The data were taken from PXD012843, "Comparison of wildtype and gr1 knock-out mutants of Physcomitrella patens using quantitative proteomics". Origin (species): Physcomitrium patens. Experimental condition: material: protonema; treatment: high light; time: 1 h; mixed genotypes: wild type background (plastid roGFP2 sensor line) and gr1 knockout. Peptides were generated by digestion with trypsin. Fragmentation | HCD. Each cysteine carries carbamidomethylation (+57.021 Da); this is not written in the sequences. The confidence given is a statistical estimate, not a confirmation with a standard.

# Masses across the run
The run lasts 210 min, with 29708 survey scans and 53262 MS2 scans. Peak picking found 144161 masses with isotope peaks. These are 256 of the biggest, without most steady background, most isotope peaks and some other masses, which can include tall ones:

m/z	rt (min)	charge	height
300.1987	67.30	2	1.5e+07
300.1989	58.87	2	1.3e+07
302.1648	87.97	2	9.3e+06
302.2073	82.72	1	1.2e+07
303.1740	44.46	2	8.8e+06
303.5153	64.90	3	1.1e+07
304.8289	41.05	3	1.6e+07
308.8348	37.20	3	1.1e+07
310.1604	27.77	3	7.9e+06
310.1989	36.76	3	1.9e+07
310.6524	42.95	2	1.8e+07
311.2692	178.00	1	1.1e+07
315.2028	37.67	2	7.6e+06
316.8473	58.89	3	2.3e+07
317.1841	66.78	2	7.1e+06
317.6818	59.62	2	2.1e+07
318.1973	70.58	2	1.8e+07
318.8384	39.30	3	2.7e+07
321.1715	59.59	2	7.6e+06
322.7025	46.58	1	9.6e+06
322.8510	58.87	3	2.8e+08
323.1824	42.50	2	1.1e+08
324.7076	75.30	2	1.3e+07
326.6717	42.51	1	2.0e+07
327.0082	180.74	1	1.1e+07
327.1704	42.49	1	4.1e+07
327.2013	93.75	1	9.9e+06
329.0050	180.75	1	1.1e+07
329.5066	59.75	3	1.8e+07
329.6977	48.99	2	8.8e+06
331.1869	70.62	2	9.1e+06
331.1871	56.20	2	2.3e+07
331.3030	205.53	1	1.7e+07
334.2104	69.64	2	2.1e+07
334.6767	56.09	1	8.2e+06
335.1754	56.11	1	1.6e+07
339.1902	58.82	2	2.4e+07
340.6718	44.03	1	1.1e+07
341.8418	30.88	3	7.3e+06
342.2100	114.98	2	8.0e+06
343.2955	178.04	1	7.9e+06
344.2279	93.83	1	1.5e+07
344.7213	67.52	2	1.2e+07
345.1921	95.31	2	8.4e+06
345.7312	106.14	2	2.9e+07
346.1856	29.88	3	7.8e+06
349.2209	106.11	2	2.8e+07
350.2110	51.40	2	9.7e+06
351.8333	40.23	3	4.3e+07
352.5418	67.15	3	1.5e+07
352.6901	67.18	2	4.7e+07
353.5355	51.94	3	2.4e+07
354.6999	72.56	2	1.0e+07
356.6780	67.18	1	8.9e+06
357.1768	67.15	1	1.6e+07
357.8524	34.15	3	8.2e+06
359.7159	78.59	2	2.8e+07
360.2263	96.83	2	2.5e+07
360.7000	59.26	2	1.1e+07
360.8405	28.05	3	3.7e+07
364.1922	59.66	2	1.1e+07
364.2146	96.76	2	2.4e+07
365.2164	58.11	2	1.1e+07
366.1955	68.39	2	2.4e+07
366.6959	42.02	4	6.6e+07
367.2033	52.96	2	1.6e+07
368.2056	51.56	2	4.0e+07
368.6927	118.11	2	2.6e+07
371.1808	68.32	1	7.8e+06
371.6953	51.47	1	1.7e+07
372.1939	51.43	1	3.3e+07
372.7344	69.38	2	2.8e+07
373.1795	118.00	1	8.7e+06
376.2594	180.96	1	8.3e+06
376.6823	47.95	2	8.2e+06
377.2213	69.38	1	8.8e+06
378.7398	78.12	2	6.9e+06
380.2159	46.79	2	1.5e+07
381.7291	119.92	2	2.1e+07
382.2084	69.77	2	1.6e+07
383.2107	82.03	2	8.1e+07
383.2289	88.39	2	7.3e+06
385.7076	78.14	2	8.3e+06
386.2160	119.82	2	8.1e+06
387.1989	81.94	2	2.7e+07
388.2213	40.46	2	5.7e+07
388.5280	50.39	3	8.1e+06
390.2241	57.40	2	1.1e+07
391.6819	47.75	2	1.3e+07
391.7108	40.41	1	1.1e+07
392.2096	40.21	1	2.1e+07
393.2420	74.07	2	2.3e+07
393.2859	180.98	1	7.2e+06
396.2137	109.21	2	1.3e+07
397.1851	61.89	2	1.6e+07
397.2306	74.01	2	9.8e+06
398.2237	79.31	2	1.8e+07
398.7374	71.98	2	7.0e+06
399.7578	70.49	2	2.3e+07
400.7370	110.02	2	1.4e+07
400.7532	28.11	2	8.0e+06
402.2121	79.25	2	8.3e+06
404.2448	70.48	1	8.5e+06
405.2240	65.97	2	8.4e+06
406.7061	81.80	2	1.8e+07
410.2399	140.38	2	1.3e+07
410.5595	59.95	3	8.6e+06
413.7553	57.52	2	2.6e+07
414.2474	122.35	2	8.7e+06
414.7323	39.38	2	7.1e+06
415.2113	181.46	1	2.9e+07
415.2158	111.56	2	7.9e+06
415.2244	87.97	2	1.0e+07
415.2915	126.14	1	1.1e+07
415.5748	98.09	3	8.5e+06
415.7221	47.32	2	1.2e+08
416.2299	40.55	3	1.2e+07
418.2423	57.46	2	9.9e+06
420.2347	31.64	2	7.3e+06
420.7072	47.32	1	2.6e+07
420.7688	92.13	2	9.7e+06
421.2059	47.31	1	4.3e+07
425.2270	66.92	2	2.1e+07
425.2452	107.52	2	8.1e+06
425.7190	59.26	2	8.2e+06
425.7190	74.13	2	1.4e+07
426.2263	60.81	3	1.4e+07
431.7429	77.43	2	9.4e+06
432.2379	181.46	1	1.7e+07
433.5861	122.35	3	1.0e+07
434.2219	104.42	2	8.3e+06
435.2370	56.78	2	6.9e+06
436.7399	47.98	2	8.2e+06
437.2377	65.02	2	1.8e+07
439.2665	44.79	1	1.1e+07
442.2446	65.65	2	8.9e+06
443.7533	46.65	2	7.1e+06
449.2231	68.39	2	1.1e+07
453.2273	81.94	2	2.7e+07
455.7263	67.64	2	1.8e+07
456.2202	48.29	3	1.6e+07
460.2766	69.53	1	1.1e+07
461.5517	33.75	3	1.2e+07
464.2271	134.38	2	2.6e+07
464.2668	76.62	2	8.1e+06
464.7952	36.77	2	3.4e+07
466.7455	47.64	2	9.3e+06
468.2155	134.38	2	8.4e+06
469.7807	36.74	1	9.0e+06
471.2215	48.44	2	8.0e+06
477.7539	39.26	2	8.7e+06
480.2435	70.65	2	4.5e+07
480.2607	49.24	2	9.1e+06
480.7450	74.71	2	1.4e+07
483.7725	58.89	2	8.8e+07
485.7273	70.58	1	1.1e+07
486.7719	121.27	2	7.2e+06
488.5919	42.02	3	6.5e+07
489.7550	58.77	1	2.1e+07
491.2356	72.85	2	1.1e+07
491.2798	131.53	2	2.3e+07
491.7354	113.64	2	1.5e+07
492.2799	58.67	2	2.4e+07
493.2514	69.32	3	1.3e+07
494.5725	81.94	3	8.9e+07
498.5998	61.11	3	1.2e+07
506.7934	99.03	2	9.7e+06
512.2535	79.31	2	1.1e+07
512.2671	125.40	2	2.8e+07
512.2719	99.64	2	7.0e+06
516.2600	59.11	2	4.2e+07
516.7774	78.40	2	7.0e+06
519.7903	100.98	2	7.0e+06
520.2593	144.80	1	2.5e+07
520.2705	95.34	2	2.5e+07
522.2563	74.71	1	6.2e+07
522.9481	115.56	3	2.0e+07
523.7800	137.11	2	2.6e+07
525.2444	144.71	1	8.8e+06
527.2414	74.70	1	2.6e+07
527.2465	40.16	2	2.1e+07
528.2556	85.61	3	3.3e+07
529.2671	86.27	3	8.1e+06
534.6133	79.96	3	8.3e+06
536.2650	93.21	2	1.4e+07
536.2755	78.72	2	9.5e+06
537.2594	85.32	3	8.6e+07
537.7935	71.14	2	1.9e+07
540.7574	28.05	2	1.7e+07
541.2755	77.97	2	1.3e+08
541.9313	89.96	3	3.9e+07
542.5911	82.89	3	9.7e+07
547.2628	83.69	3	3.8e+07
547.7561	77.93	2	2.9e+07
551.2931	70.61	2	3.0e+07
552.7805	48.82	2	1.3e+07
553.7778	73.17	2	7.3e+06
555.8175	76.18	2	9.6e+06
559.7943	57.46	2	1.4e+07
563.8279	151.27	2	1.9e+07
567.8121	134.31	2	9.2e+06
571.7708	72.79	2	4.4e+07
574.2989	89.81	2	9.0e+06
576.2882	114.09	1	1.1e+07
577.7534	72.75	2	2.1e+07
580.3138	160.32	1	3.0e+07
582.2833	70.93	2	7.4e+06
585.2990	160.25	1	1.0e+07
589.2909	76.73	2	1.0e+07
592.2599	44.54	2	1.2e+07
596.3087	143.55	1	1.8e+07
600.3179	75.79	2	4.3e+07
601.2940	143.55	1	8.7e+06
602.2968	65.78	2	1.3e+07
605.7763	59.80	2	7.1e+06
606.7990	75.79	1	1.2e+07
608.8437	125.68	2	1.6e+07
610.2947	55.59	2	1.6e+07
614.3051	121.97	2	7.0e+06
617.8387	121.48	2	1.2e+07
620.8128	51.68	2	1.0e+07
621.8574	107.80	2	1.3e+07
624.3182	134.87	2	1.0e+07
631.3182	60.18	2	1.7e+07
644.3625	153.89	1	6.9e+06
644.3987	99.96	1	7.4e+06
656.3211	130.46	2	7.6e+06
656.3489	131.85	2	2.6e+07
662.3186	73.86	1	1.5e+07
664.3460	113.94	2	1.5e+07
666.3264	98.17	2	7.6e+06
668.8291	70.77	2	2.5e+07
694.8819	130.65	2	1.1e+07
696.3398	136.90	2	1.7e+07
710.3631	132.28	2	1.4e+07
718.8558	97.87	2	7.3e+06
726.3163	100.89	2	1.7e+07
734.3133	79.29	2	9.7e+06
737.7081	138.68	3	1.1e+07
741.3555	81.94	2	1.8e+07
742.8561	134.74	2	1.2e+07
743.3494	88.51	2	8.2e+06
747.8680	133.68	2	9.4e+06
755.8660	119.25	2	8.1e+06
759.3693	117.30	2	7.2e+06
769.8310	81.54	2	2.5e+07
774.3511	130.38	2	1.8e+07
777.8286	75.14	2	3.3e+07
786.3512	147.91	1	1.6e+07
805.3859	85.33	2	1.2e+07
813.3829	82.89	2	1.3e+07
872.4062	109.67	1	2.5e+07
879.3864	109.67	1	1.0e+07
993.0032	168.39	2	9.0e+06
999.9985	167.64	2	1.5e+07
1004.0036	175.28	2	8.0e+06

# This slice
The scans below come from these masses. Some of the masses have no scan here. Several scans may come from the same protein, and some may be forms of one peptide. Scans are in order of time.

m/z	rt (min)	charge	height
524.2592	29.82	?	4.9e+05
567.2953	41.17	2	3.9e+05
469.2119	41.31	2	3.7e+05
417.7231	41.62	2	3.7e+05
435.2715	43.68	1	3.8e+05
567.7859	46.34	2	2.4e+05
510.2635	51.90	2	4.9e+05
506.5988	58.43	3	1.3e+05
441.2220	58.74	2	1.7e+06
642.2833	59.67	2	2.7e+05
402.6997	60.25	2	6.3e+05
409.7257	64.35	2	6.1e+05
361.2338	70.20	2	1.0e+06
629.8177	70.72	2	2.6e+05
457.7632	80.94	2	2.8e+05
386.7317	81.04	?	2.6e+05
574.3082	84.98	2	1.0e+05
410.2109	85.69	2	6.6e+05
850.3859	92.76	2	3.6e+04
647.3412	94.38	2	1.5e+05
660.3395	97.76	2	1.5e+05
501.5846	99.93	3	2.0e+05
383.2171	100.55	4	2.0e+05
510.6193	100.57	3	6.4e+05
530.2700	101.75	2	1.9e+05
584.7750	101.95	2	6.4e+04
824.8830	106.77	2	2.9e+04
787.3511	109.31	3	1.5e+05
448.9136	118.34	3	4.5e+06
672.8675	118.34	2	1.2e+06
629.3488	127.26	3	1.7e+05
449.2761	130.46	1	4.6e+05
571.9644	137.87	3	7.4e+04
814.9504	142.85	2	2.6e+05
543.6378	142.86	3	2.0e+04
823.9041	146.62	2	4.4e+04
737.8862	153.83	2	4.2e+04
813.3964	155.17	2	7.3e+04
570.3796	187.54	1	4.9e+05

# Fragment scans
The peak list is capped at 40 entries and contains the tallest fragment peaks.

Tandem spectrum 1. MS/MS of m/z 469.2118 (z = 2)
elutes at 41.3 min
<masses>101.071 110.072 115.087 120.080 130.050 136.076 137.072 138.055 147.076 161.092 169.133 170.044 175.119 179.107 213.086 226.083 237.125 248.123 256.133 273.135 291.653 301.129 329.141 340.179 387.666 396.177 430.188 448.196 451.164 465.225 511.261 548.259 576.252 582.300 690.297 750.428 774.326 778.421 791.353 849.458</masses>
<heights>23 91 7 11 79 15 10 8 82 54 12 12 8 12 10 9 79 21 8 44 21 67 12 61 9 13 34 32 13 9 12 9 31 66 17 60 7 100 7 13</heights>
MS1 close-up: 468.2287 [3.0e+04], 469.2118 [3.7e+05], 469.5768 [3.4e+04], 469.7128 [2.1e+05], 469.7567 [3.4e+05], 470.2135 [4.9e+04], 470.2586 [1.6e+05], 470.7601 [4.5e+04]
Likeliest peptide: HYFQNTQ
Probability correct: 95%
Source protein: ADP-ribosylation factor (LOC112281702, A0A7I4DKI1)
Assigned peaks:
- y(1), 147.076
- y(2), 248.123
- b(2), 301.129
- b(3), 448.196
- b(4), 576.252
- b(5), 690.297
- b(6), 791.353
- b(6)(2+), 396.177
- y(1)-NH3, 130.050
- b(3)-H2O, 430.188
- b(6)-NH3, 774.326
- b(6)-NH3(2+), 387.666
- a(2), 273.135
- a(4), 548.259
- Imm-Q, 101.071
- Imm-H, 110.072
- Imm-F, 120.080
- Imm-Y, 136.076

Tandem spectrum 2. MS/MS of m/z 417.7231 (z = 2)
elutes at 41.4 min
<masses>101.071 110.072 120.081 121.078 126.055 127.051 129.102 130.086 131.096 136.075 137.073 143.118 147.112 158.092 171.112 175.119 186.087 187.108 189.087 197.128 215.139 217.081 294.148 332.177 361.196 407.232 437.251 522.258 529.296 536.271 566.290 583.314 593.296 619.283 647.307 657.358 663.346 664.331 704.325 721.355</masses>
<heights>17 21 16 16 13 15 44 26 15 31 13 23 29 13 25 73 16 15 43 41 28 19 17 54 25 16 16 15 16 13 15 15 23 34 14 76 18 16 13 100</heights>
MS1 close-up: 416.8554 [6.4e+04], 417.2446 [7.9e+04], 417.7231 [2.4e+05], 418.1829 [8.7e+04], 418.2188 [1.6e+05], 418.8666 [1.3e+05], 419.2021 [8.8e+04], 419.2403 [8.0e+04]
Likeliest peptide: IGQELM(ox)K
Probability correct: 99%
Source protein: Formate dehydrogenase, mitochondrial (LOC112293912, A0A7I4B448)
Assigned peaks:
- y(1), 147.112
- y(2), 294.148
- y(3), 407.232
- y(4), 536.271
- y(5), 664.331
- y(6), 721.355
- b(2), 171.112
- y(1)-H2O, 129.102
- y(1)-NH3, 130.086
- y(5)-NH3, 647.307
- y(6)-CH4SO, 657.358
- y(6)-NH3, 704.325
- a(2), 143.118
- Imm-Q, 101.071

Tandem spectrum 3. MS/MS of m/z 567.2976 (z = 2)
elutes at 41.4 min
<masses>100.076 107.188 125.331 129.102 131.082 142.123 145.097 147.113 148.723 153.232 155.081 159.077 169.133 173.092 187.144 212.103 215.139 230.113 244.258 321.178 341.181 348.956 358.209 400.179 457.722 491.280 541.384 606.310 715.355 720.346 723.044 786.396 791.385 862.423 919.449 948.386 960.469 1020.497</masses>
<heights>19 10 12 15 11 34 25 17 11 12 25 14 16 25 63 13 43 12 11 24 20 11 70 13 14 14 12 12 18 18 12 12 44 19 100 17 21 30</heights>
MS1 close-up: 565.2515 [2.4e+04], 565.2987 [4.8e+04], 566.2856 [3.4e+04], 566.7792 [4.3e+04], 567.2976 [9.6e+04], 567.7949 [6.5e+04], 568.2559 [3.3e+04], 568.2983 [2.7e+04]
Likeliest peptide: ITGAANDVASSK
Probability correct: 90%
Source protein: Cyanobacterial aminoacyl-tRNA synthetase CAAD domain-containing protein (LOC112276194, A0A2K1IK59)
Assigned peaks:
- y(1), 147.113
- y(3), 321.178
- y(5), 491.280
- y(6), 606.310
- y(7), 720.346
- y(8), 791.385
- y(9), 862.423
- y(10), 919.449
- y(11), 1020.497
- b(2), 215.139
- y(1)-H2O, 129.102
- a(2), 187.144
- int. TG-CO, 131.082
- int. TG, 159.077
- int. TGA-H2O, 212.103
- int. TGA, 230.113
- int. ANDV, 400.179

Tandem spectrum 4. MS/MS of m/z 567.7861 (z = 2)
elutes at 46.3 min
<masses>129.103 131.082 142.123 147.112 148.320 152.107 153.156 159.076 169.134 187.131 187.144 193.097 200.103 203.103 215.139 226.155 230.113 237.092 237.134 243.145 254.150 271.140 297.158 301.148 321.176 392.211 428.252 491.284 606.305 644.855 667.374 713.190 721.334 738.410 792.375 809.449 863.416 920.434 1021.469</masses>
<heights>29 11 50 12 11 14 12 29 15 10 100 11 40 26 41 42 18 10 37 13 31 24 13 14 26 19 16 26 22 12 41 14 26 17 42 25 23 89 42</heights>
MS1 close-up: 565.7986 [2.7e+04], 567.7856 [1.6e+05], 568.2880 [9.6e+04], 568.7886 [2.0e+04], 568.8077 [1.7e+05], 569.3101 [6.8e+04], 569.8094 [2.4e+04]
Compared with scan 3, this peptide measures about 0.98 Da heavier. Shared peaks include scan 3's b(2), y(1), y(3), y(5) and y(6). Shifted by that mass: that scan's y(7) to 721.334, y(8) to 792.375, y(9) to 863.416, y(10) to 920.434, y(11) to 1021.469.
Likeliest peptide: ITGAAN(deam)DVASSK
Probability correct: 99%
Source protein: Cyanobacterial aminoacyl-tRNA synthetase CAAD domain-containing protein (LOC112276194, A0A2K1IK59)
Assigned peaks:
- y(1), 147.112
- y(3), 321.176
- y(4), 392.211
- y(5), 491.284
- y(6), 606.305
- y(7), 721.334
- y(8), 792.375
- y(9), 863.416
- y(10), 920.434
- y(11), 1021.469
- b(2), 215.139
- y(1)-H2O, 129.103
- b(3)-H2O, 254.150
- a(2), 187.144
- int. TG-CO, 131.082
- int. TG, 159.076
- int. GAA, 200.103
- int. TGA, 230.113
- int. TGAA, 301.148

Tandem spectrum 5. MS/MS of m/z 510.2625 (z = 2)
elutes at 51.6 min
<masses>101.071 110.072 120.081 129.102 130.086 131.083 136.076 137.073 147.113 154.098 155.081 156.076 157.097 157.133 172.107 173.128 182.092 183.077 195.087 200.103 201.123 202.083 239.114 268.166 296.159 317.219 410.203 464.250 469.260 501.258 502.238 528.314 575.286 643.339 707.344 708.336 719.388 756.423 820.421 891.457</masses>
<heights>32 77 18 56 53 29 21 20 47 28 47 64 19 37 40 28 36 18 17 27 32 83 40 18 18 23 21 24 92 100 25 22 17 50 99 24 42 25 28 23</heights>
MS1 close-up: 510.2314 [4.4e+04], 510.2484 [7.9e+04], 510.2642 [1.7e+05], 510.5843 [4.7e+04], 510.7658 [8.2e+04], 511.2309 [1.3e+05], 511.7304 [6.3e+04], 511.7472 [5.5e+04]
Likeliest peptide: QAIDQM(ox)GLK
Probability correct: 99%
Source protein: Uncharacterized protein (LOC112288675, A9SAR7)
Assigned peaks:
- y(1), 147.113
- y(3), 317.219
- y(4), 464.250
- y(6), 707.344
- y(7), 820.421
- y(8), 891.457
- b(2), 200.103
- y(1)-H2O, 129.102
- y(1)-NH3, 130.086
- y(5)-CH4SO, 528.314
- y(5)-NH3, 575.286
- y(6)-CH4SO, 643.339
- y(7)-CH4SO, 756.423
- b(2)-H2O, 182.092
- b(2)-NH3, 183.077
- b(3)-NH3, 296.159
- b(4)-H2O, 410.203
- a(1), 101.071
- a(2), 172.107
- precursor-H2O(2+), 501.258

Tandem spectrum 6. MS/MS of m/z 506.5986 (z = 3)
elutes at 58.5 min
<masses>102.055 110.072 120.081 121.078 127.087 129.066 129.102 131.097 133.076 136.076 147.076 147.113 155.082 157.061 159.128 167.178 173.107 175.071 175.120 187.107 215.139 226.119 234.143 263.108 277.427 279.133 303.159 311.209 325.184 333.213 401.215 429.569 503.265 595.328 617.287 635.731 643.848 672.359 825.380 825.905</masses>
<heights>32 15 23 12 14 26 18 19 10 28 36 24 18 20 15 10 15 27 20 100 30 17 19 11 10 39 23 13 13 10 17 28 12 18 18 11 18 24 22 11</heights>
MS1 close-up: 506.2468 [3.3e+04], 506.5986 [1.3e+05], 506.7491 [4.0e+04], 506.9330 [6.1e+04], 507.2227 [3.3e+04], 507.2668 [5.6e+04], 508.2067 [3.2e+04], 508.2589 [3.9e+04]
Likeliest peptide: SSGPAINTDDKVVSK
Probability correct: 99%
Source protein: CP12 domain-containing protein (LOC112274188, A0A2K1IRL2)
Assigned peaks:
- y(1), 147.113
- y(2), 234.143
- y(3), 333.213
- y(9)(2+), 503.265
- y(11)(2+), 595.328
- y(12)(2+), 643.848
- y(12)(3+), 429.569
- y(13)(2+), 672.359
- b(2), 175.071
- y(1)-H2O, 129.102
- b(2)-H2O, 157.061
- b(9)-H2O, 825.380
- a(2), 147.076
- int. GPA, 226.119

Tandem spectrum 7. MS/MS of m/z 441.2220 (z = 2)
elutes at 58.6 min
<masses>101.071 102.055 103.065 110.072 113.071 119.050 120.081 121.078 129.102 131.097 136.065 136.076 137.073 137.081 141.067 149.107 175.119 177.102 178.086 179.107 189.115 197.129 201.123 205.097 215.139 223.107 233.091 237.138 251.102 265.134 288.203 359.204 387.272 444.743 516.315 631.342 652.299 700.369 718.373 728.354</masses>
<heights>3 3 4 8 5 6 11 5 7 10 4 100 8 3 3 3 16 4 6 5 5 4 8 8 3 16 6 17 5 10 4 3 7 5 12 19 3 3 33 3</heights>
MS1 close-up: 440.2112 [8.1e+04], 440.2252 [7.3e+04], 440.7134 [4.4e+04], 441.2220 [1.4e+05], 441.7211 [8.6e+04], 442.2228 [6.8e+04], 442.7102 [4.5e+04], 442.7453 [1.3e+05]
Likeliest peptide: YSDEVIR
Probability correct: 99%
Source protein: Large ribosomal subunit protein uL6c (LOC112288782, A9SYQ3)
Assigned peaks:
- y(1), 175.119
- y(2), 288.203
- y(3), 387.272
- y(4), 516.315
- y(5), 631.342
- y(6), 718.373
- b(2), 251.102
- y(6)-H2O, 700.369
- b(2)-H2O, 233.091
- a(2), 223.107
- Imm-E, 102.055
- Imm-Y, 136.076
- Imm-Y 13C, 137.081

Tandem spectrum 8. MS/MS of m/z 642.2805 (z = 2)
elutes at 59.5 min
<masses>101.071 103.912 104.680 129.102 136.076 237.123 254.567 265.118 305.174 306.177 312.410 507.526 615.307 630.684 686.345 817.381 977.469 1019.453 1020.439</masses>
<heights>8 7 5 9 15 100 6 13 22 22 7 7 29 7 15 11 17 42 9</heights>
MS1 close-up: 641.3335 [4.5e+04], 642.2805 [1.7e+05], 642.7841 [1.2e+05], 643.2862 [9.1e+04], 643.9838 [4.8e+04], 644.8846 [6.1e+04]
Likeliest peptide: TYSDMAGPENAK
Probability correct: 90%
Source protein: Uncharacterized protein (LOC112288675, A9SAR7)
Assigned peaks:
- y(6), 615.307
- y(7), 686.345
- y(8), 817.381
- y(10), 1019.453
- b(2), 265.118
- y(1)-H2O, 129.102
- a(2), 237.123
- Imm-Y, 136.076

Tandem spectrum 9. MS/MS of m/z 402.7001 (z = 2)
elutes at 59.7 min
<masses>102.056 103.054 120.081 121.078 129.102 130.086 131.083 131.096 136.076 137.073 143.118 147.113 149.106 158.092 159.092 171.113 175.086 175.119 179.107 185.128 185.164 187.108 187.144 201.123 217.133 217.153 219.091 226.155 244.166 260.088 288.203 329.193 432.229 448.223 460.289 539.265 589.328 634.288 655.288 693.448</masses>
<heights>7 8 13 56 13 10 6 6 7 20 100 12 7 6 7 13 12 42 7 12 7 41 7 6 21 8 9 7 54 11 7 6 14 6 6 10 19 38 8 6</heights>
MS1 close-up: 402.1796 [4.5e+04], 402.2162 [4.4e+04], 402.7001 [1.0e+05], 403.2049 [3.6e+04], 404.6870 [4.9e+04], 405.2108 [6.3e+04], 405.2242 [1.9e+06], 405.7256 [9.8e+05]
Likeliest peptide: GLSDGMPK
Probability correct: 75%
Other possibilities: something unlisted (25%)
Source protein: Uncharacterized protein (LOC112288675, A9SAR7), if the peptide is right
Assigned peaks:
- y(1), 147.113
- y(2), 244.166
- y(4), 432.229
- y(6), 634.288
- b(2), 171.113
- y(1)-H2O, 129.102
- y(1)-NH3, 130.086
- y(2)-H2O, 226.155
- a(2), 143.118
- int. SDG, 260.088

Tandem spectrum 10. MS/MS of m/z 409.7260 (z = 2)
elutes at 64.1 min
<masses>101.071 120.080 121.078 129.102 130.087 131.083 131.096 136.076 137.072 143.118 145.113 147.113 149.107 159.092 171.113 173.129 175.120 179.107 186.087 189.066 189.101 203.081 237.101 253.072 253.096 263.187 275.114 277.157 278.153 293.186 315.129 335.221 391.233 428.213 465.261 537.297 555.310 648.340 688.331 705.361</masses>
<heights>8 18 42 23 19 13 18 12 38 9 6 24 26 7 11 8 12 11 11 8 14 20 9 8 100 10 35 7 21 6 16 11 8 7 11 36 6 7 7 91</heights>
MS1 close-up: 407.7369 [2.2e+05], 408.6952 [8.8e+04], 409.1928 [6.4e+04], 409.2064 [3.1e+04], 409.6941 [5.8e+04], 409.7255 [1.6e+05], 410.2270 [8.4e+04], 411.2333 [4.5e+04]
Compared with scan 2, this peptide measures about 15.99 Da lighter. Shared peaks include that scan's b(2) and y(1). Shifted by that mass: scan 2's y(2) to 278.153, y(3) to 391.233, y(5) to 648.340, y(6) to 705.361.
Likeliest peptide: IGQELMK
Probability correct: 99%
Source protein: Formate dehydrogenase, mitochondrial (LOC112293912, A0A7I4B448)
Assigned peaks:
- y(1), 147.113
- y(2), 278.153
- y(3), 391.233
- y(5), 648.340
- y(6), 705.361
- b(2), 171.113
- b(4), 428.213
- y(1)-H2O, 129.102
- y(1)-NH3, 130.087
- y(6)-NH3, 688.331
- a(2), 143.118
- int. GQE, 315.129
- Imm-Q, 101.071

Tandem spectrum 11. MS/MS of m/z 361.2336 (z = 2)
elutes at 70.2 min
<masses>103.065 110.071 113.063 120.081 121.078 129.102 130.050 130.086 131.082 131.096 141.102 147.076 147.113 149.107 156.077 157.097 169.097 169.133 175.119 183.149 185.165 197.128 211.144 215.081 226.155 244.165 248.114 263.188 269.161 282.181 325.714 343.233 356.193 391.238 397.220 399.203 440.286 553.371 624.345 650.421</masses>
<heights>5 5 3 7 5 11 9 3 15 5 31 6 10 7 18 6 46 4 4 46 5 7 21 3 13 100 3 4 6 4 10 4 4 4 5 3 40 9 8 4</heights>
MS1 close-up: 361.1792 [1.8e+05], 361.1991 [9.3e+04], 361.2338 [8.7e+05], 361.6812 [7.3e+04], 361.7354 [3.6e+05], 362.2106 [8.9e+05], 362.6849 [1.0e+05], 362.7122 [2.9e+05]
Likeliest peptide: APIPVPK
Probability correct: 99%
Source protein: Large ribosomal subunit protein uL6c (LOC112288782, A9SYQ3)
Assigned peaks:
- y(1), 147.113
- y(2), 244.165
- y(3), 343.233
- y(4), 440.286
- y(5), 553.371
- y(6), 650.421
- y(6)(2+), 325.714
- b(2), 169.097
- b(3), 282.181
- y(1)-H2O, 129.102
- y(1)-NH3, 130.086
- y(2)-H2O, 226.155
- a(2), 141.102
- int. PV-CO, 169.133
- int. PI-CO, 183.149
- int. PV, 197.128
- int. PI, 211.144

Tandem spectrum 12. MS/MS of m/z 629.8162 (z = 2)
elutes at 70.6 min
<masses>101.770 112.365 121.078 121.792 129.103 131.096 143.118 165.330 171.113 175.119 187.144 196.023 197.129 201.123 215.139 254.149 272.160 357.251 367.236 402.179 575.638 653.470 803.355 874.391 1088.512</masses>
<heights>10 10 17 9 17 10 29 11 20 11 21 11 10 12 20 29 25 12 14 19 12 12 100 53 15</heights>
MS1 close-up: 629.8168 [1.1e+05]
Likeliest peptide: AVTIAPADESER
Probability correct: 90%
Source protein: RRM domain-containing protein (LOC112295177, A9RML4)
Assigned peaks:
- y(1), 175.119
- y(7), 803.355
- y(7)(2+), 402.179
- y(8), 874.391
- y(10), 1088.512
- b(2), 171.113
- b(3), 272.160
- b(3)-H2O, 254.149
- b(4)-H2O, 367.236
- a(2), 143.118
- int. TI-CO, 187.144
- int. TI-H2O, 197.129
- int. VT, 201.123
- int. TI, 215.139

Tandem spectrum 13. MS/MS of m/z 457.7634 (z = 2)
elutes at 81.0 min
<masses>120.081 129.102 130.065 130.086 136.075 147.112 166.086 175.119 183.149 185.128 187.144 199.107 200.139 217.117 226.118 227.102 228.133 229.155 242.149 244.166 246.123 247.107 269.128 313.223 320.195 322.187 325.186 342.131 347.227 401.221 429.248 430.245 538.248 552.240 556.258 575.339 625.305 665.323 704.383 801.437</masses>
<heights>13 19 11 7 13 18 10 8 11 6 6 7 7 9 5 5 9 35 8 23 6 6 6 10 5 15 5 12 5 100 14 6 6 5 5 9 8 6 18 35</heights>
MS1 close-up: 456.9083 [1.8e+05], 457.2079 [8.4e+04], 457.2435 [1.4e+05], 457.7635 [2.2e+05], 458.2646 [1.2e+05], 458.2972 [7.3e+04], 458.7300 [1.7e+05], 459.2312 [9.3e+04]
Likeliest peptide: IPEDITVK
Probability correct: 99%
Source protein: Large ribosomal subunit protein uL6c (LOC112288782, A9SYQ3)
Assigned peaks:
- y(1), 147.112
- y(3), 347.227
- y(5), 575.339
- y(6), 704.383
- y(7), 801.437
- y(7)(2+), 401.221
- y(1)-H2O, 129.102
- y(1)-NH3, 130.086
- y(2)-NH3, 229.155
- a(2), 183.149
- int. PE-CO, 199.107
- int. PE, 227.102
- int. PED, 342.131
- int. PEDIT, 556.258

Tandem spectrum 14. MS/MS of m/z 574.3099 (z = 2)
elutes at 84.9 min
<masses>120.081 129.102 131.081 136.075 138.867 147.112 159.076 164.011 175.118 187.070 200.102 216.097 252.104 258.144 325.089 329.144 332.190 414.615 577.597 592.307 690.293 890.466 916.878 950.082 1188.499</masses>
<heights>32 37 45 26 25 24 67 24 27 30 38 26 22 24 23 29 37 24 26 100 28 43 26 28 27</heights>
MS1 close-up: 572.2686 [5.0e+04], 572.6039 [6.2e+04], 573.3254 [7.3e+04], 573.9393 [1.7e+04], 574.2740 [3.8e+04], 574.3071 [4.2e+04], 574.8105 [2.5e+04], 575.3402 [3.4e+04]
Likeliest peptide: SAVANIPYGGAK
Probability correct: 90%
Source protein: Glutamate dehydrogenase (LOC112285868, A0A2K1K734)
Assigned peaks:
- y(1), 147.112
- y(4), 332.190
- y(6), 592.307
- y(9), 890.466
- b(2), 159.076
- b(3), 258.144
- y(1)-H2O, 129.102
- a(2), 131.081
- Imm-Y, 136.075

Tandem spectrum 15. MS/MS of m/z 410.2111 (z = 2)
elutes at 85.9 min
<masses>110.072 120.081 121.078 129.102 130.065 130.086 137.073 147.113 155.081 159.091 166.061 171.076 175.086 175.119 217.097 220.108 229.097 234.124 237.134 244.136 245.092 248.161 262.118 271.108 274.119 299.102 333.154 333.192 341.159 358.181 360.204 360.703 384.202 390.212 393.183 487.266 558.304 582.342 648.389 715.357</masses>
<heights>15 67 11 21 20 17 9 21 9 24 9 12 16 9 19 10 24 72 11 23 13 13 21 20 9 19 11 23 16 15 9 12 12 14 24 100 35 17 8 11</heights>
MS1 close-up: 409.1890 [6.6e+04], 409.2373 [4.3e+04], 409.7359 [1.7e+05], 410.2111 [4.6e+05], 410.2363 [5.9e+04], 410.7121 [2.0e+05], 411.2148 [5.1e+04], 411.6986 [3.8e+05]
Likeliest peptide: NFAPGWK
Probability correct: 99%
Source protein: Formate dehydrogenase, mitochondrial (LOC112293912, A0A7I4B448)
Assigned peaks:
- y(1), 147.113
- y(2), 333.192
- y(3), 390.212
- y(4), 487.266
- y(4)(2+), 244.136
- y(5), 558.304
- b(2), 262.118
- b(3), 333.154
- y(1)-H2O, 129.102
- y(1)-NH3, 130.086
- b(2)-NH3, 245.092
- a(2), 234.124
- int. PG, 155.081
- int. PGW, 341.159
- Imm-F, 120.081
- Imm-W, 159.091

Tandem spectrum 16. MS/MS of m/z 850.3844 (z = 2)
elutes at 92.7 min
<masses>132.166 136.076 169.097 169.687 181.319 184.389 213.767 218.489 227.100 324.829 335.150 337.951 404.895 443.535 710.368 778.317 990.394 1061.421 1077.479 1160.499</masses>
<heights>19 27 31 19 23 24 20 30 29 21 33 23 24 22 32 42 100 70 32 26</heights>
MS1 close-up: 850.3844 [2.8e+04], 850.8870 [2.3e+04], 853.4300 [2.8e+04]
Likeliest peptide: APEELVAPDSGSPDCR
Probability correct: 90%
Source protein: DUF3700 domain-containing protein (LOC112291283, A9SVZ6)
Assigned peaks:
- y(2), 335.150
- y(7), 778.317
- y(9), 990.394
- y(10), 1061.421
- y(11), 1160.499
- b(2), 169.097
- b(7), 710.368
- int. PE, 227.100

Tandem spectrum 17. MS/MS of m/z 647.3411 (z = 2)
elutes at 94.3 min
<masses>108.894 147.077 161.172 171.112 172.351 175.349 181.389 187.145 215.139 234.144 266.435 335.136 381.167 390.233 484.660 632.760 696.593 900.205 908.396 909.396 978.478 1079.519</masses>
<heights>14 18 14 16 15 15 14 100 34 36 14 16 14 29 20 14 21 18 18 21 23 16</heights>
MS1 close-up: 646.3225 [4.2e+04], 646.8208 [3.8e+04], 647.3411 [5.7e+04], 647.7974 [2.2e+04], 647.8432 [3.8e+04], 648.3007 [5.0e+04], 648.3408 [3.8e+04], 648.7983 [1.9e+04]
Likeliest peptide: TLTDNM(ox)VIGVSK
Probability correct: 90%
Source protein: Large ribosomal subunit protein uL6c (LOC112288782, A9SYQ3)
Assigned peaks:
- y(2), 234.144
- y(4), 390.233
- y(9), 978.478
- b(2), 215.139
- a(2), 187.145
- int. IG, 171.112

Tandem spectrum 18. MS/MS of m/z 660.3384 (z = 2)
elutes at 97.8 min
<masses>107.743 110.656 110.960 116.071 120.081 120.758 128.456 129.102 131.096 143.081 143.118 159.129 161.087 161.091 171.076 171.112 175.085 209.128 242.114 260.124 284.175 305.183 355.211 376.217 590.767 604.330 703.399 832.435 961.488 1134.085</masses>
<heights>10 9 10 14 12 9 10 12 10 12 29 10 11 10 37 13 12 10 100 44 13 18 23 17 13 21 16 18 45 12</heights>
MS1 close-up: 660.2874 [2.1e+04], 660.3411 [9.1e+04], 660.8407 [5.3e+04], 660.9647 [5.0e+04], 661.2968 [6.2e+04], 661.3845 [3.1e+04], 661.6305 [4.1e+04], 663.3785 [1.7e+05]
Likeliest peptide: STAVEEVDIATGK
Probability correct: 99%
Source protein: Uncharacterized protein (PHYPA_005970, A0A2K1KMS7)
Assigned peaks:
- y(3), 305.183
- y(4), 376.217
- y(6), 604.330
- y(7), 703.399
- y(8), 832.435
- y(9), 961.488
- b(3), 260.124
- y(1)-H2O, 129.102
- b(2)-H2O, 171.076
- b(3)-H2O, 242.114
- a(2), 161.091
- int. AV-CO, 143.118
- int. AV, 171.112

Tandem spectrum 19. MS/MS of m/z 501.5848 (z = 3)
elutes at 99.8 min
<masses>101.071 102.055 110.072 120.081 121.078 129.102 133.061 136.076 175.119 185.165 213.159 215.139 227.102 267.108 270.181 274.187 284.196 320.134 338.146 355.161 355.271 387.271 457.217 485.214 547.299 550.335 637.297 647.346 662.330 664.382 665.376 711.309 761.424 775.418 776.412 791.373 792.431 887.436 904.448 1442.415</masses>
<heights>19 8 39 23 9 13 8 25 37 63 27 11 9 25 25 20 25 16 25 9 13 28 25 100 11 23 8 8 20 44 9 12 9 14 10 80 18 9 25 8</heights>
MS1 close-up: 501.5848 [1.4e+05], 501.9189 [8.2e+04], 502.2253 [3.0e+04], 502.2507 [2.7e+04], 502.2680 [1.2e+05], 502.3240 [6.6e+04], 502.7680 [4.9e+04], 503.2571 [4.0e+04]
Likeliest peptide: HEAFPEQNYIVR
Probability correct: 99%
Source protein: Formate dehydrogenase, mitochondrial (LOC112293912, A0A7I4B448)
Assigned peaks:
- y(1), 175.119
- y(2), 274.187
- y(3), 387.271
- y(4), 550.335
- y(5), 664.382
- y(6), 792.431
- b(2), 267.108
- b(3), 338.146
- b(4), 485.214
- b(6), 711.309
- y(5)-NH3, 647.346
- y(7)-NH3, 904.448
- b(3)-H2O, 320.134
- a(4), 457.217
- int. IV-CO, 185.165
- int. IV, 213.159
- int. PE, 227.102
- int. PEQ, 355.161
- Imm-Q, 101.071
- Imm-E, 102.055
- Imm-H, 110.072
- Imm-F, 120.081
- Imm-Y, 136.076

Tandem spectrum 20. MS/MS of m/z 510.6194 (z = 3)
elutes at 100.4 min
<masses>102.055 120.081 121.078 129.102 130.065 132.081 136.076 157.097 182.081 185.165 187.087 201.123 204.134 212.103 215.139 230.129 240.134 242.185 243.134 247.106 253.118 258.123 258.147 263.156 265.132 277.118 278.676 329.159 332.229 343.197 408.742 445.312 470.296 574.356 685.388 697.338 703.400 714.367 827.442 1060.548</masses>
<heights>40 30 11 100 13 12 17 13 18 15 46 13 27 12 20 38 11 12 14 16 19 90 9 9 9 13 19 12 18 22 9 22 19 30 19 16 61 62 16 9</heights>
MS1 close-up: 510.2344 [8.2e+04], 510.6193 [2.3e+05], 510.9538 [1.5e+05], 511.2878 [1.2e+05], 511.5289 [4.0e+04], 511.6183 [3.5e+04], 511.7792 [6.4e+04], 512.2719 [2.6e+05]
Likeliest peptide: KELVEDIEELKGK
Probability correct: 99%
Source protein: Cyanobacterial aminoacyl-tRNA synthetase CAAD domain-containing protein (LOC112276194, A0A2K1IK59)
Assigned peaks:
- y(2), 204.134
- y(3), 332.229
- y(4), 445.312
- y(5), 574.356
- y(6), 703.400
- y(7)(2+), 408.742
- y(9), 1060.548
- b(2), 258.147
- b(4), 470.296
- b(6), 714.367
- b(7), 827.442
- y(1)-H2O, 129.102
- y(5)-H2O(2+), 278.676
- y(6)-H2O, 685.388
- y(6)-H2O(2+), 343.197
- b(2)-H2O, 240.134
- b(6)-NH3, 697.338
- Imm-E, 102.055

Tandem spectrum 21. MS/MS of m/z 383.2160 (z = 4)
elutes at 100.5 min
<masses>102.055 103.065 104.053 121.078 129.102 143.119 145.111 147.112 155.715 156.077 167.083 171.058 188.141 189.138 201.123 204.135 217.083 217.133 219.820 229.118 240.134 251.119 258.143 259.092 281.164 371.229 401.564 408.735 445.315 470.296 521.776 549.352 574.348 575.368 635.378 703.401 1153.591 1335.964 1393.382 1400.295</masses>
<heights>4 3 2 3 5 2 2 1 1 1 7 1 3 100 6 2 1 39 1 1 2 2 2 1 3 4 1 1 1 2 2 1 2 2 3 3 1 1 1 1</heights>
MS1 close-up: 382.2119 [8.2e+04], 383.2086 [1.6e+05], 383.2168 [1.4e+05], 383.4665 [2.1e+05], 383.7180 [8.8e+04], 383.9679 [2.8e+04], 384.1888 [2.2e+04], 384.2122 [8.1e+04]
Same neutral mass as scan 20, at another charge and at about the same time. Recurring here: scan 20's b(2), b(4), y(2), y(4), y(5) and y(6).
Likeliest peptide: KELVEDIEELKGK
Probability correct: 90%
Source protein: Cyanobacterial aminoacyl-tRNA synthetase CAAD domain-containing protein (LOC112276194, A0A2K1IK59)
Assigned peaks:
- y(1), 147.112
- y(2), 204.135
- y(4), 445.315
- y(5), 574.348
- y(6), 703.401
- b(2), 258.143
- b(3), 371.229
- b(4), 470.296
- y(1)-H2O, 129.102
- y(9)-H2O(2+), 521.776
- b(2)-H2O, 240.134
- Imm-E, 102.055

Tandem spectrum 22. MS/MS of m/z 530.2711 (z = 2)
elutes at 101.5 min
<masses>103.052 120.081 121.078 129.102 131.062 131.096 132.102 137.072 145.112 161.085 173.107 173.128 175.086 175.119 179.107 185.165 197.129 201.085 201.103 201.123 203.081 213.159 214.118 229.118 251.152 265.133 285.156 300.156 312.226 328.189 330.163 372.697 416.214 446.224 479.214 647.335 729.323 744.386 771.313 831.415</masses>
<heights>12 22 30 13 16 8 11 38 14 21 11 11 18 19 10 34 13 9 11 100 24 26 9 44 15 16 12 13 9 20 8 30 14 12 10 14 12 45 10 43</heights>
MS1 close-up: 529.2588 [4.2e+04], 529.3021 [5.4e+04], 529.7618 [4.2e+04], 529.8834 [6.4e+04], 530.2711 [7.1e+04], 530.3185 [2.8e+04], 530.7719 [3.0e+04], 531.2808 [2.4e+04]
Likeliest peptide: DLSPTELER
Probability correct: 95%
Source protein: Glutamate dehydrogenase (LOC112285868, A0A2K1K734)
Assigned peaks:
- y(1), 175.119
- y(5), 647.335
- y(6), 744.386
- y(6)(2+), 372.697
- y(7), 831.415
- y(7)(2+), 416.214
- b(2), 229.118
- y(4)-NH3(2+), 265.133
- a(2), 201.123

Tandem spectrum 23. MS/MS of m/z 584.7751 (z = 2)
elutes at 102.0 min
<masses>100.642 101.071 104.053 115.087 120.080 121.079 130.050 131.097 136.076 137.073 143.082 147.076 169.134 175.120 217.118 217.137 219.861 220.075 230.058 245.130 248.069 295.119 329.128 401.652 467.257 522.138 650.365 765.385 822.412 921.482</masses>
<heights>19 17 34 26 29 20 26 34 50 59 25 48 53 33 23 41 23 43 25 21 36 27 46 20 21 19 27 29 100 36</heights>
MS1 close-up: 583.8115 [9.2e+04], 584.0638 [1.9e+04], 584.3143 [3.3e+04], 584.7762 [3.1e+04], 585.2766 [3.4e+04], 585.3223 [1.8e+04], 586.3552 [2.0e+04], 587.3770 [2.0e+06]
Likeliest peptide: CSVGDFSAAVR
Probability correct: 99%
Source protein: Large ribosomal subunit protein uL6c (LOC112288782, A9SYQ3)
Assigned peaks:
- y(1), 175.120
- y(6), 650.365
- y(7), 765.385
- y(8), 822.412
- y(9), 921.482
- b(2), 248.069
- b(2)-H2O, 230.058
- b(3)-H2O, 329.128
- a(2), 220.075
- Imm-F, 120.080

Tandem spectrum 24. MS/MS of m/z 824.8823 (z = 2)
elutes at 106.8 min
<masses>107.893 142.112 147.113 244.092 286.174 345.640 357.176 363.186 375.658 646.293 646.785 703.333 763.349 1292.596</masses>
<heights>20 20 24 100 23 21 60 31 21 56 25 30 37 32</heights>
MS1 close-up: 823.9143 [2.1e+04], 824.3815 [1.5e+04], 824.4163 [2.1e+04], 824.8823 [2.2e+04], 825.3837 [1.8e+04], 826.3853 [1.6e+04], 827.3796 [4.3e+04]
Likeliest peptide: QDLPDAM(ox)NAAEITDK as its M+1 isotope
Probability correct: 80%
Other possibilities: something unlisted (20%)
Source protein: ADP-ribosylation factor (LOC112281702, A0A7I4DKI1) (or a close relative), if the peptide is right
Assigned peaks:
- y(1), 147.113
- y(3), 363.186
- y(12)(2+), 646.293
- b(2), 244.092
- b(3), 357.176

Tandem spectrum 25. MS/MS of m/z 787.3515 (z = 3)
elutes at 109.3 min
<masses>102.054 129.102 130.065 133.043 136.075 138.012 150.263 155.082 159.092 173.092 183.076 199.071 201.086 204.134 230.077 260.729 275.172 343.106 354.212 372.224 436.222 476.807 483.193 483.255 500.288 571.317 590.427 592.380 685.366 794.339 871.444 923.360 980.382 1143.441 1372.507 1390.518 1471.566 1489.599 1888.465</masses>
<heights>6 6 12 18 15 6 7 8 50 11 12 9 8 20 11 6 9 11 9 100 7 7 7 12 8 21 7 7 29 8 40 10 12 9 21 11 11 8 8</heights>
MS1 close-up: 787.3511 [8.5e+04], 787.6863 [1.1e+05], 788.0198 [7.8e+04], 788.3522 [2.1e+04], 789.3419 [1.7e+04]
Likeliest peptide: EACESGHLGGYGGDVWNAQPAGK
Probability correct: 90%
Source protein: Formate dehydrogenase, mitochondrial (LOC112293912, A0A7I4B448)
Assigned peaks:
- y(2), 204.134
- y(3), 275.172
- y(4), 372.224
- y(5), 500.288
- y(6), 571.317
- y(7), 685.366
- y(8), 871.444
- y(8)(2+), 436.222
- b(2), 201.086
- b(14), 1390.518
- b(15), 1489.599
- y(1)-H2O, 129.102
- y(4)-H2O, 354.212
- y(5)-NH3, 483.255
- b(2)-H2O, 183.076
- b(3)-H2O, 343.106
- b(9)-H2O, 923.360
- b(10)-H2O, 980.382
- b(11)-H2O, 1143.441
- b(14)-H2O, 1372.507
- b(15)-H2O, 1471.566
- a(1), 102.054
- a(2), 173.092
- int. GGD, 230.077
- Imm-C(cam), 133.043
- Imm-Y, 136.075
- Imm-W, 159.092

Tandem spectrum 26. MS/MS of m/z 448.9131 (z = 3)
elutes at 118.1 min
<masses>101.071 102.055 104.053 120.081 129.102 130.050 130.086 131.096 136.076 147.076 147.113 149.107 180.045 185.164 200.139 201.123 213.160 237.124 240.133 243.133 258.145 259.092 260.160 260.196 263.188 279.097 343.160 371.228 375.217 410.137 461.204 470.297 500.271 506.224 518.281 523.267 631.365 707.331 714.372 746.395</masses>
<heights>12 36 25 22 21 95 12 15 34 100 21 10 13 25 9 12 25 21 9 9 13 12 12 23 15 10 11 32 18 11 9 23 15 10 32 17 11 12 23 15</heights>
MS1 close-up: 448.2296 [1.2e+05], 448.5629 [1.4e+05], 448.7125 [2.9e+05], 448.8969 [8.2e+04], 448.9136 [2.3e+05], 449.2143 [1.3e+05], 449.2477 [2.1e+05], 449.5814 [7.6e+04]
Against scan 21, the neutral mass is about 185.12 Da lighter. The peaks in common include that scan's b(2), b(3), b(4) and y(1). Shifted by that mass: that scan's y(4) to 260.196 (y(2) here), y(6) to 518.281 (y(4) here).
Likeliest peptide: KELVEDIEELK
Probability correct: 99%
Source protein: Cyanobacterial aminoacyl-tRNA synthetase CAAD domain-containing protein (LOC112276194, A0A2K1IK59)
Assigned peaks:
- y(1), 147.113
- y(2), 260.196
- y(4), 518.281
- y(5), 631.365
- y(6), 746.395
- b(2), 258.145
- b(3), 371.228
- b(4), 470.297
- b(6), 714.372
- y(1)-H2O, 129.102
- y(1)-NH3, 130.086
- y(4)-H2O, 500.271
- b(2)-H2O, 240.133
- Imm-E, 102.055

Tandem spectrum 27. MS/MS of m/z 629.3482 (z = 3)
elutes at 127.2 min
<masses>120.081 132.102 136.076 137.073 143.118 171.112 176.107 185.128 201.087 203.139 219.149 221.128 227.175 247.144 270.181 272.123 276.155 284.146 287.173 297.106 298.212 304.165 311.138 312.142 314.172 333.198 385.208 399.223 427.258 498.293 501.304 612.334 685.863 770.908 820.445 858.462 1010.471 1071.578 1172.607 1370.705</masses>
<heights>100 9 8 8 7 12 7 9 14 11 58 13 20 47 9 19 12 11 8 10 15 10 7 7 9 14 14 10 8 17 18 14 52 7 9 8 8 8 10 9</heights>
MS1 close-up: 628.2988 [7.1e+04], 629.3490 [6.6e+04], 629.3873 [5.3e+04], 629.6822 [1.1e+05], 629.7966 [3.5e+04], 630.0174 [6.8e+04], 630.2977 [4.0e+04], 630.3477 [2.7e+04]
Likeliest peptide: VFVGLPTTGGVVEEPKKE
Probability correct: 90%
Source protein: Uncharacterized protein (LOC112288675, A9SAR7)
Assigned peaks:
- y(2), 276.155
- y(4), 501.304
- y(7), 858.462
- y(10), 1071.578
- y(11), 1172.607
- y(13), 1370.705
- y(13)(2+), 685.863
- y(15)(2+), 770.908
- y(16)(2+), 820.445
- b(2), 247.144
- y(5)-H2O, 612.334
- a(2), 219.149
- int. GL-CO, 143.118
- int. GL, 171.112
- int. VGL, 270.181
- int. FVG, 304.165
- int. GVVE, 385.208
- Imm-F, 120.081

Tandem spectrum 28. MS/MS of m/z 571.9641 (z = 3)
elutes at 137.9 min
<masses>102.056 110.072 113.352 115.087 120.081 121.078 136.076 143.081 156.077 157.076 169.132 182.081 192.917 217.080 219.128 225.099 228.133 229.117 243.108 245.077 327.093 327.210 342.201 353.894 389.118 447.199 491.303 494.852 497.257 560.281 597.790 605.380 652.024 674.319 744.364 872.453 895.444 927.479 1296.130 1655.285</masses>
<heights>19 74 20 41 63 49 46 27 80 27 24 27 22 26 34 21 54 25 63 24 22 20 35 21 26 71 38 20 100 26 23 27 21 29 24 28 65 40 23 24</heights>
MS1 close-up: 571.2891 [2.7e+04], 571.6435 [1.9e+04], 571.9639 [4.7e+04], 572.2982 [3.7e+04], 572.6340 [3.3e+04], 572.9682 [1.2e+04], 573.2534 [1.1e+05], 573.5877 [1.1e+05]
Likeliest peptide: AAVEKDELALNLGFSH
Probability correct: 90%
Source protein: Large ribosomal subunit protein uL6c (LOC112288782, A9SYQ3)
Assigned peaks:
- y(1), 156.077
- y(2), 243.108
- y(4), 447.199
- y(5), 560.281
- y(6), 674.319
- b(2), 143.081
- b(9), 927.479
- y(2)-H2O, 225.099
- a(2), 115.087
- Imm-E, 102.056
- Imm-H, 110.072
- Imm-F, 120.081

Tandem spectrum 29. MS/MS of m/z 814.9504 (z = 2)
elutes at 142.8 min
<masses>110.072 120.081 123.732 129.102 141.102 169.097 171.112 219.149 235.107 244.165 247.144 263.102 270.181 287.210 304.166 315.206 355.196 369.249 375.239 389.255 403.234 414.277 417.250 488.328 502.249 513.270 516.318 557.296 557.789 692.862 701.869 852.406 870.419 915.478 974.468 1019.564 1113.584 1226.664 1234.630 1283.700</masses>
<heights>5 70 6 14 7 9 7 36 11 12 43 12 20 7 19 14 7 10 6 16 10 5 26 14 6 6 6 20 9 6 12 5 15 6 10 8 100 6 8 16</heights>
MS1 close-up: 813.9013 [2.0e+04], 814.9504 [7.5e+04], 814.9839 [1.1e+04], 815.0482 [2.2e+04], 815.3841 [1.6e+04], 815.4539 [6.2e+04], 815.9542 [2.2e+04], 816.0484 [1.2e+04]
Compared with scan 27, this peptide measures about 257.14 Da lighter. Shared peaks include that scan's b(2). Moved by the same mass, divided by the ion's charge: scan 27's y(4) to 244.165 (y(2) here), y(11) to 915.478 (y(9) here), y(13) to 1113.584 (y(11) here), y(13)(2+) to 557.296 (y(11)(2+) here).
Likeliest peptide: VFVGLPTTGGVVEEPK
Probability correct: 90%
Source protein: Uncharacterized protein (LOC112288675, A9SAR7)
Assigned peaks:
- y(2), 244.165
- y(4), 502.249
- y(9), 915.478
- y(11), 1113.584
- y(11)(2+), 557.296
- y(12), 1226.664
- y(13), 1283.700
- b(2), 247.144
- b(4), 403.234
- b(5), 516.318
- y(1)-H2O, 129.102
- y(3)-H2O, 355.196
- a(2), 219.149
- a(4), 375.239
- int. GL, 171.112
- int. VGL, 270.181
- int. FVG, 304.166
- int. FVGL, 417.250
- int. PTTGGV, 513.270
- Imm-F, 120.081

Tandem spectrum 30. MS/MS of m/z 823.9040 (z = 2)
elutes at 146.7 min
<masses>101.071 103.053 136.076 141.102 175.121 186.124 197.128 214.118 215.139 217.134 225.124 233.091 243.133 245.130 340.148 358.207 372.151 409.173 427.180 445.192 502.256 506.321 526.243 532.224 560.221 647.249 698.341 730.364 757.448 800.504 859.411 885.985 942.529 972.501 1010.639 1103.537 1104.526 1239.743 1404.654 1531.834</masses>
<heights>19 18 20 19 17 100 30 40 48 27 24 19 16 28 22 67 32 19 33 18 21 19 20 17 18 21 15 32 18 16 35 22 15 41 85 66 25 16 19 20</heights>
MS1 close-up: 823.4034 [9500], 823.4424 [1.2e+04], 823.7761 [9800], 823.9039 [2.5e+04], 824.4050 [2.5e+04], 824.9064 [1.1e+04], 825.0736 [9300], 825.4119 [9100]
Likeliest peptide: EIDSVMLELDGSPNK
Probability correct: 99%
Source protein: phosphopyruvate hydratase (LOC112277838, A0A2K1L4A6)
Assigned peaks:
- y(3), 358.207
- y(5), 502.256
- y(7), 730.364
- y(8), 859.411
- y(9), 972.501
- y(10), 1103.537
- y(13), 1404.654
- b(2), 243.133
- b(4), 445.192
- b(2)-H2O, 225.124
- b(3)-H2O, 340.148
- b(4)-H2O, 427.180
- b(5)-H2O, 526.243
- a(2), 215.139
- int. ML, 245.130

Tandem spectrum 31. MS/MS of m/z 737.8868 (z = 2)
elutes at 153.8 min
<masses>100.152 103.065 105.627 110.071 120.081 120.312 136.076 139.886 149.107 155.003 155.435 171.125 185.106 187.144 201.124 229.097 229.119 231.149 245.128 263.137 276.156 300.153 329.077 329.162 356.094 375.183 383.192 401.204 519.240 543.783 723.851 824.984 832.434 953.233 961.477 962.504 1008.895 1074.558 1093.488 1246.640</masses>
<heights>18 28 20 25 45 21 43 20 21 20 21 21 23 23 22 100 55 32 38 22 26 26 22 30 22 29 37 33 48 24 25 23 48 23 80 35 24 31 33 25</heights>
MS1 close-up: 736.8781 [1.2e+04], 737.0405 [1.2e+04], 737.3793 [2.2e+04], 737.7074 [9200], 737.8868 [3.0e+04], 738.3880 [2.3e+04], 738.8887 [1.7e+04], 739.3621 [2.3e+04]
Likeliest peptide: LDATIESLLNEEK
Probability correct: 99%
Source protein: PCI domain-containing protein (LOC112288000, A0A2K1L952)
Assigned peaks:
- y(2), 276.156
- y(4), 519.240
- y(7), 832.434
- y(8), 961.477
- y(9), 1074.558
- y(11), 1246.640
- b(2), 229.119
- b(3), 300.153
- b(4), 401.204
- b(4)-H2O, 383.192
- a(2), 201.124

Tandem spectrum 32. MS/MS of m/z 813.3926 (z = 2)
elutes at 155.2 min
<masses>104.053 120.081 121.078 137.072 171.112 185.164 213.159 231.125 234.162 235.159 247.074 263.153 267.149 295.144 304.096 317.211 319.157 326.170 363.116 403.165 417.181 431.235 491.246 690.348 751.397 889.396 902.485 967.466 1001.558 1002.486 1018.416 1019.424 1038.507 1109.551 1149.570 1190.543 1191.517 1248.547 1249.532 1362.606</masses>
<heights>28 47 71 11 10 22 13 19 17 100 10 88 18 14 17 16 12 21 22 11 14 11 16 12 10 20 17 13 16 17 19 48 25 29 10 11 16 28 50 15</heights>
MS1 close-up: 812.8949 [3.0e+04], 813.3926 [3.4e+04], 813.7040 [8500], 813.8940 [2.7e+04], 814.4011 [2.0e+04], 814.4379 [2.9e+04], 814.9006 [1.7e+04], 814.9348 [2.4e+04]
Likeliest peptide: IGMDVAASEFLTADGK as its M+1 isotope
Probability correct: 90%
Source protein: phosphopyruvate hydratase (LOC112277838, A0A2K1L4A6)
Assigned peaks:
- y(3), 319.157
- y(5), 491.246
- y(7), 751.397
- y(9), 967.466
- y(10), 1038.507
- y(11), 1109.551
- b(2), 171.112
- b(4), 417.181
- int. GMD, 304.096
- int. GMDV, 403.165
- Imm-M, 104.053
- Imm-F, 120.081

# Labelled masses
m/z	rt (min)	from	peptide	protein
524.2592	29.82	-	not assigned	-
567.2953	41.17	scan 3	ITGAANDVASSK	Cyanobacterial aminoacyl-tRNA synthetase CAAD domain-containing protein (A0A2K1IK59)
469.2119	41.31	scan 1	HYFQNTQ	ADP-ribosylation factor (A0A7I4DKI1)
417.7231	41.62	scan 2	IGQELM(ox)K	Formate dehydrogenase, mitochondrial (A0A7I4B448)
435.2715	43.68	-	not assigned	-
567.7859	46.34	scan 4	ITGAAN(deam)DVASSK	Cyanobacterial aminoacyl-tRNA synthetase CAAD domain-containing protein (A0A2K1IK59)
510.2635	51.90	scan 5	QAIDQM(ox)GLK	Uncharacterized protein (A9SAR7)
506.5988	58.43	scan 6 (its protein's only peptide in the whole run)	SSGPAINTDDKVVSK	CP12 domain-containing protein (A0A2K1IRL2) (rests on one peptide)
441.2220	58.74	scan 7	YSDEVIR	Large ribosomal subunit protein uL6c (A9SYQ3)
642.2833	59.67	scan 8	TYSDMAGPENAK	Uncharacterized protein (A9SAR7)
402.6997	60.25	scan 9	GLSDGMPK (uncertain)	Uncharacterized protein (A9SAR7), if the peptide is right
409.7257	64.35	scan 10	IGQELMK	Formate dehydrogenase, mitochondrial (A0A7I4B448)
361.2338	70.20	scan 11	APIPVPK	Large ribosomal subunit protein uL6c (A9SYQ3)
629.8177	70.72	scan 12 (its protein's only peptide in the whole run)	AVTIAPADESER	RRM domain-containing protein (A9RML4) (rests on one peptide)
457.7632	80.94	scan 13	IPEDITVK	Large ribosomal subunit protein uL6c (A9SYQ3)
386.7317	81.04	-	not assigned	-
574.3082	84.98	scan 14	SAVANIPYGGAK	Glutamate dehydrogenase (A0A2K1K734)
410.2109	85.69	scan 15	NFAPGWK	Formate dehydrogenase, mitochondrial (A0A7I4B448)
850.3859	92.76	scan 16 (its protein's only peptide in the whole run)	APEELVAPDSGSPDCR	DUF3700 domain-containing protein (A9SVZ6) (rests on one peptide)
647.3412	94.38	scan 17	TLTDNM(ox)VIGVSK	Large ribosomal subunit protein uL6c (A9SYQ3)
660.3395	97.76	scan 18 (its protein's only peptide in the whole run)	STAVEEVDIATGK	Uncharacterized protein (A0A2K1KMS7) (rests on one peptide)
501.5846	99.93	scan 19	HEAFPEQNYIVR	Formate dehydrogenase, mitochondrial (A0A7I4B448)
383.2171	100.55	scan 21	KELVEDIEELKGK	Cyanobacterial aminoacyl-tRNA synthetase CAAD domain-containing protein (A0A2K1IK59)
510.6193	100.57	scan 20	KELVEDIEELKGK	Cyanobacterial aminoacyl-tRNA synthetase CAAD domain-containing protein (A0A2K1IK59)
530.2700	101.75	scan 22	DLSPTELER	Glutamate dehydrogenase (A0A2K1K734)
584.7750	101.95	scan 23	CSVGDFSAAVR	Large ribosomal subunit protein uL6c (A9SYQ3)
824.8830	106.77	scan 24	QDLPDAM(ox)NAAEITDK as its M+1 isotope (uncertain)	ADP-ribosylation factor (A0A7I4DKI1) (or a close relative), if the peptide is right
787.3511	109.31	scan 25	EACESGHLGGYGGDVWNAQPAGK	Formate dehydrogenase, mitochondrial (A0A7I4B448)
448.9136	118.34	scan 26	KELVEDIEELK	Cyanobacterial aminoacyl-tRNA synthetase CAAD domain-containing protein (A0A2K1IK59)
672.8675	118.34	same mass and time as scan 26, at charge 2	KELVEDIEELK	Cyanobacterial aminoacyl-tRNA synthetase CAAD domain-containing protein (A0A2K1IK59)
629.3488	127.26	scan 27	VFVGLPTTGGVVEEPKKE	Uncharacterized protein (A9SAR7)
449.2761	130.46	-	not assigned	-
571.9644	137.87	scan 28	AAVEKDELALNLGFSH	Large ribosomal subunit protein uL6c (A9SYQ3)
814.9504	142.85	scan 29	VFVGLPTTGGVVEEPK	Uncharacterized protein (A9SAR7)
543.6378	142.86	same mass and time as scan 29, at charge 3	VFVGLPTTGGVVEEPK	Uncharacterized protein (A9SAR7)
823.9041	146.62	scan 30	EIDSVMLELDGSPNK	phosphopyruvate hydratase (A0A2K1L4A6)
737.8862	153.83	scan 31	LDATIESLLNEEK	PCI domain-containing protein (A0A2K1L952)
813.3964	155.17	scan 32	IGMDVAASEFLTADGK as its M+1 isotope	phosphopyruvate hydratase (A0A2K1L4A6)
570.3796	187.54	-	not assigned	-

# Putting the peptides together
- Scans 2, 10, 15, 19 and 25: 4 peptides of Formate dehydrogenase, mitochondrial (LOC112293912, A0A7I4B448). These scans cover residues 188-194, 226-232, 320-342 and 383-394 of its 403 residues.
- Scans 3, 4, 20, 21 and 26: 3 peptides of Cyanobacterial aminoacyl-tRNA synthetase CAAD domain-containing protein (LOC112276194, A0A2K1IK59). These scans cover residues 151-175 of its 175 residues.
- Scans 5, 8, 27 and 29: 4 peptides of Uncharacterized protein (LOC112288675, A9SAR7). These scans cover residues 170-181, 324-332 and 362-379 of its 379 residues. Scan 9 may belong here too.
- Scans 7, 11, 13, 17, 23 and 28: 6 peptides of Large ribosomal subunit protein uL6c (LOC112288782, A9SYQ3). These scans cover residues 57-63, 120-131, 146-161, 167-174, 189-199 and 214-220 of its 230 residues.
- Scans 14 and 22: 2 peptides of Glutamate dehydrogenase (LOC112285868, A0A2K1K734). These scans cover residues 100-111 and 120-128 of its 420 residues.
- Scans 30 and 32: 2 peptides of phosphopyruvate hydratase (LOC112277838, A0A2K1L4A6). These scans cover residues 144-158 and 297-312 of its 488 residues.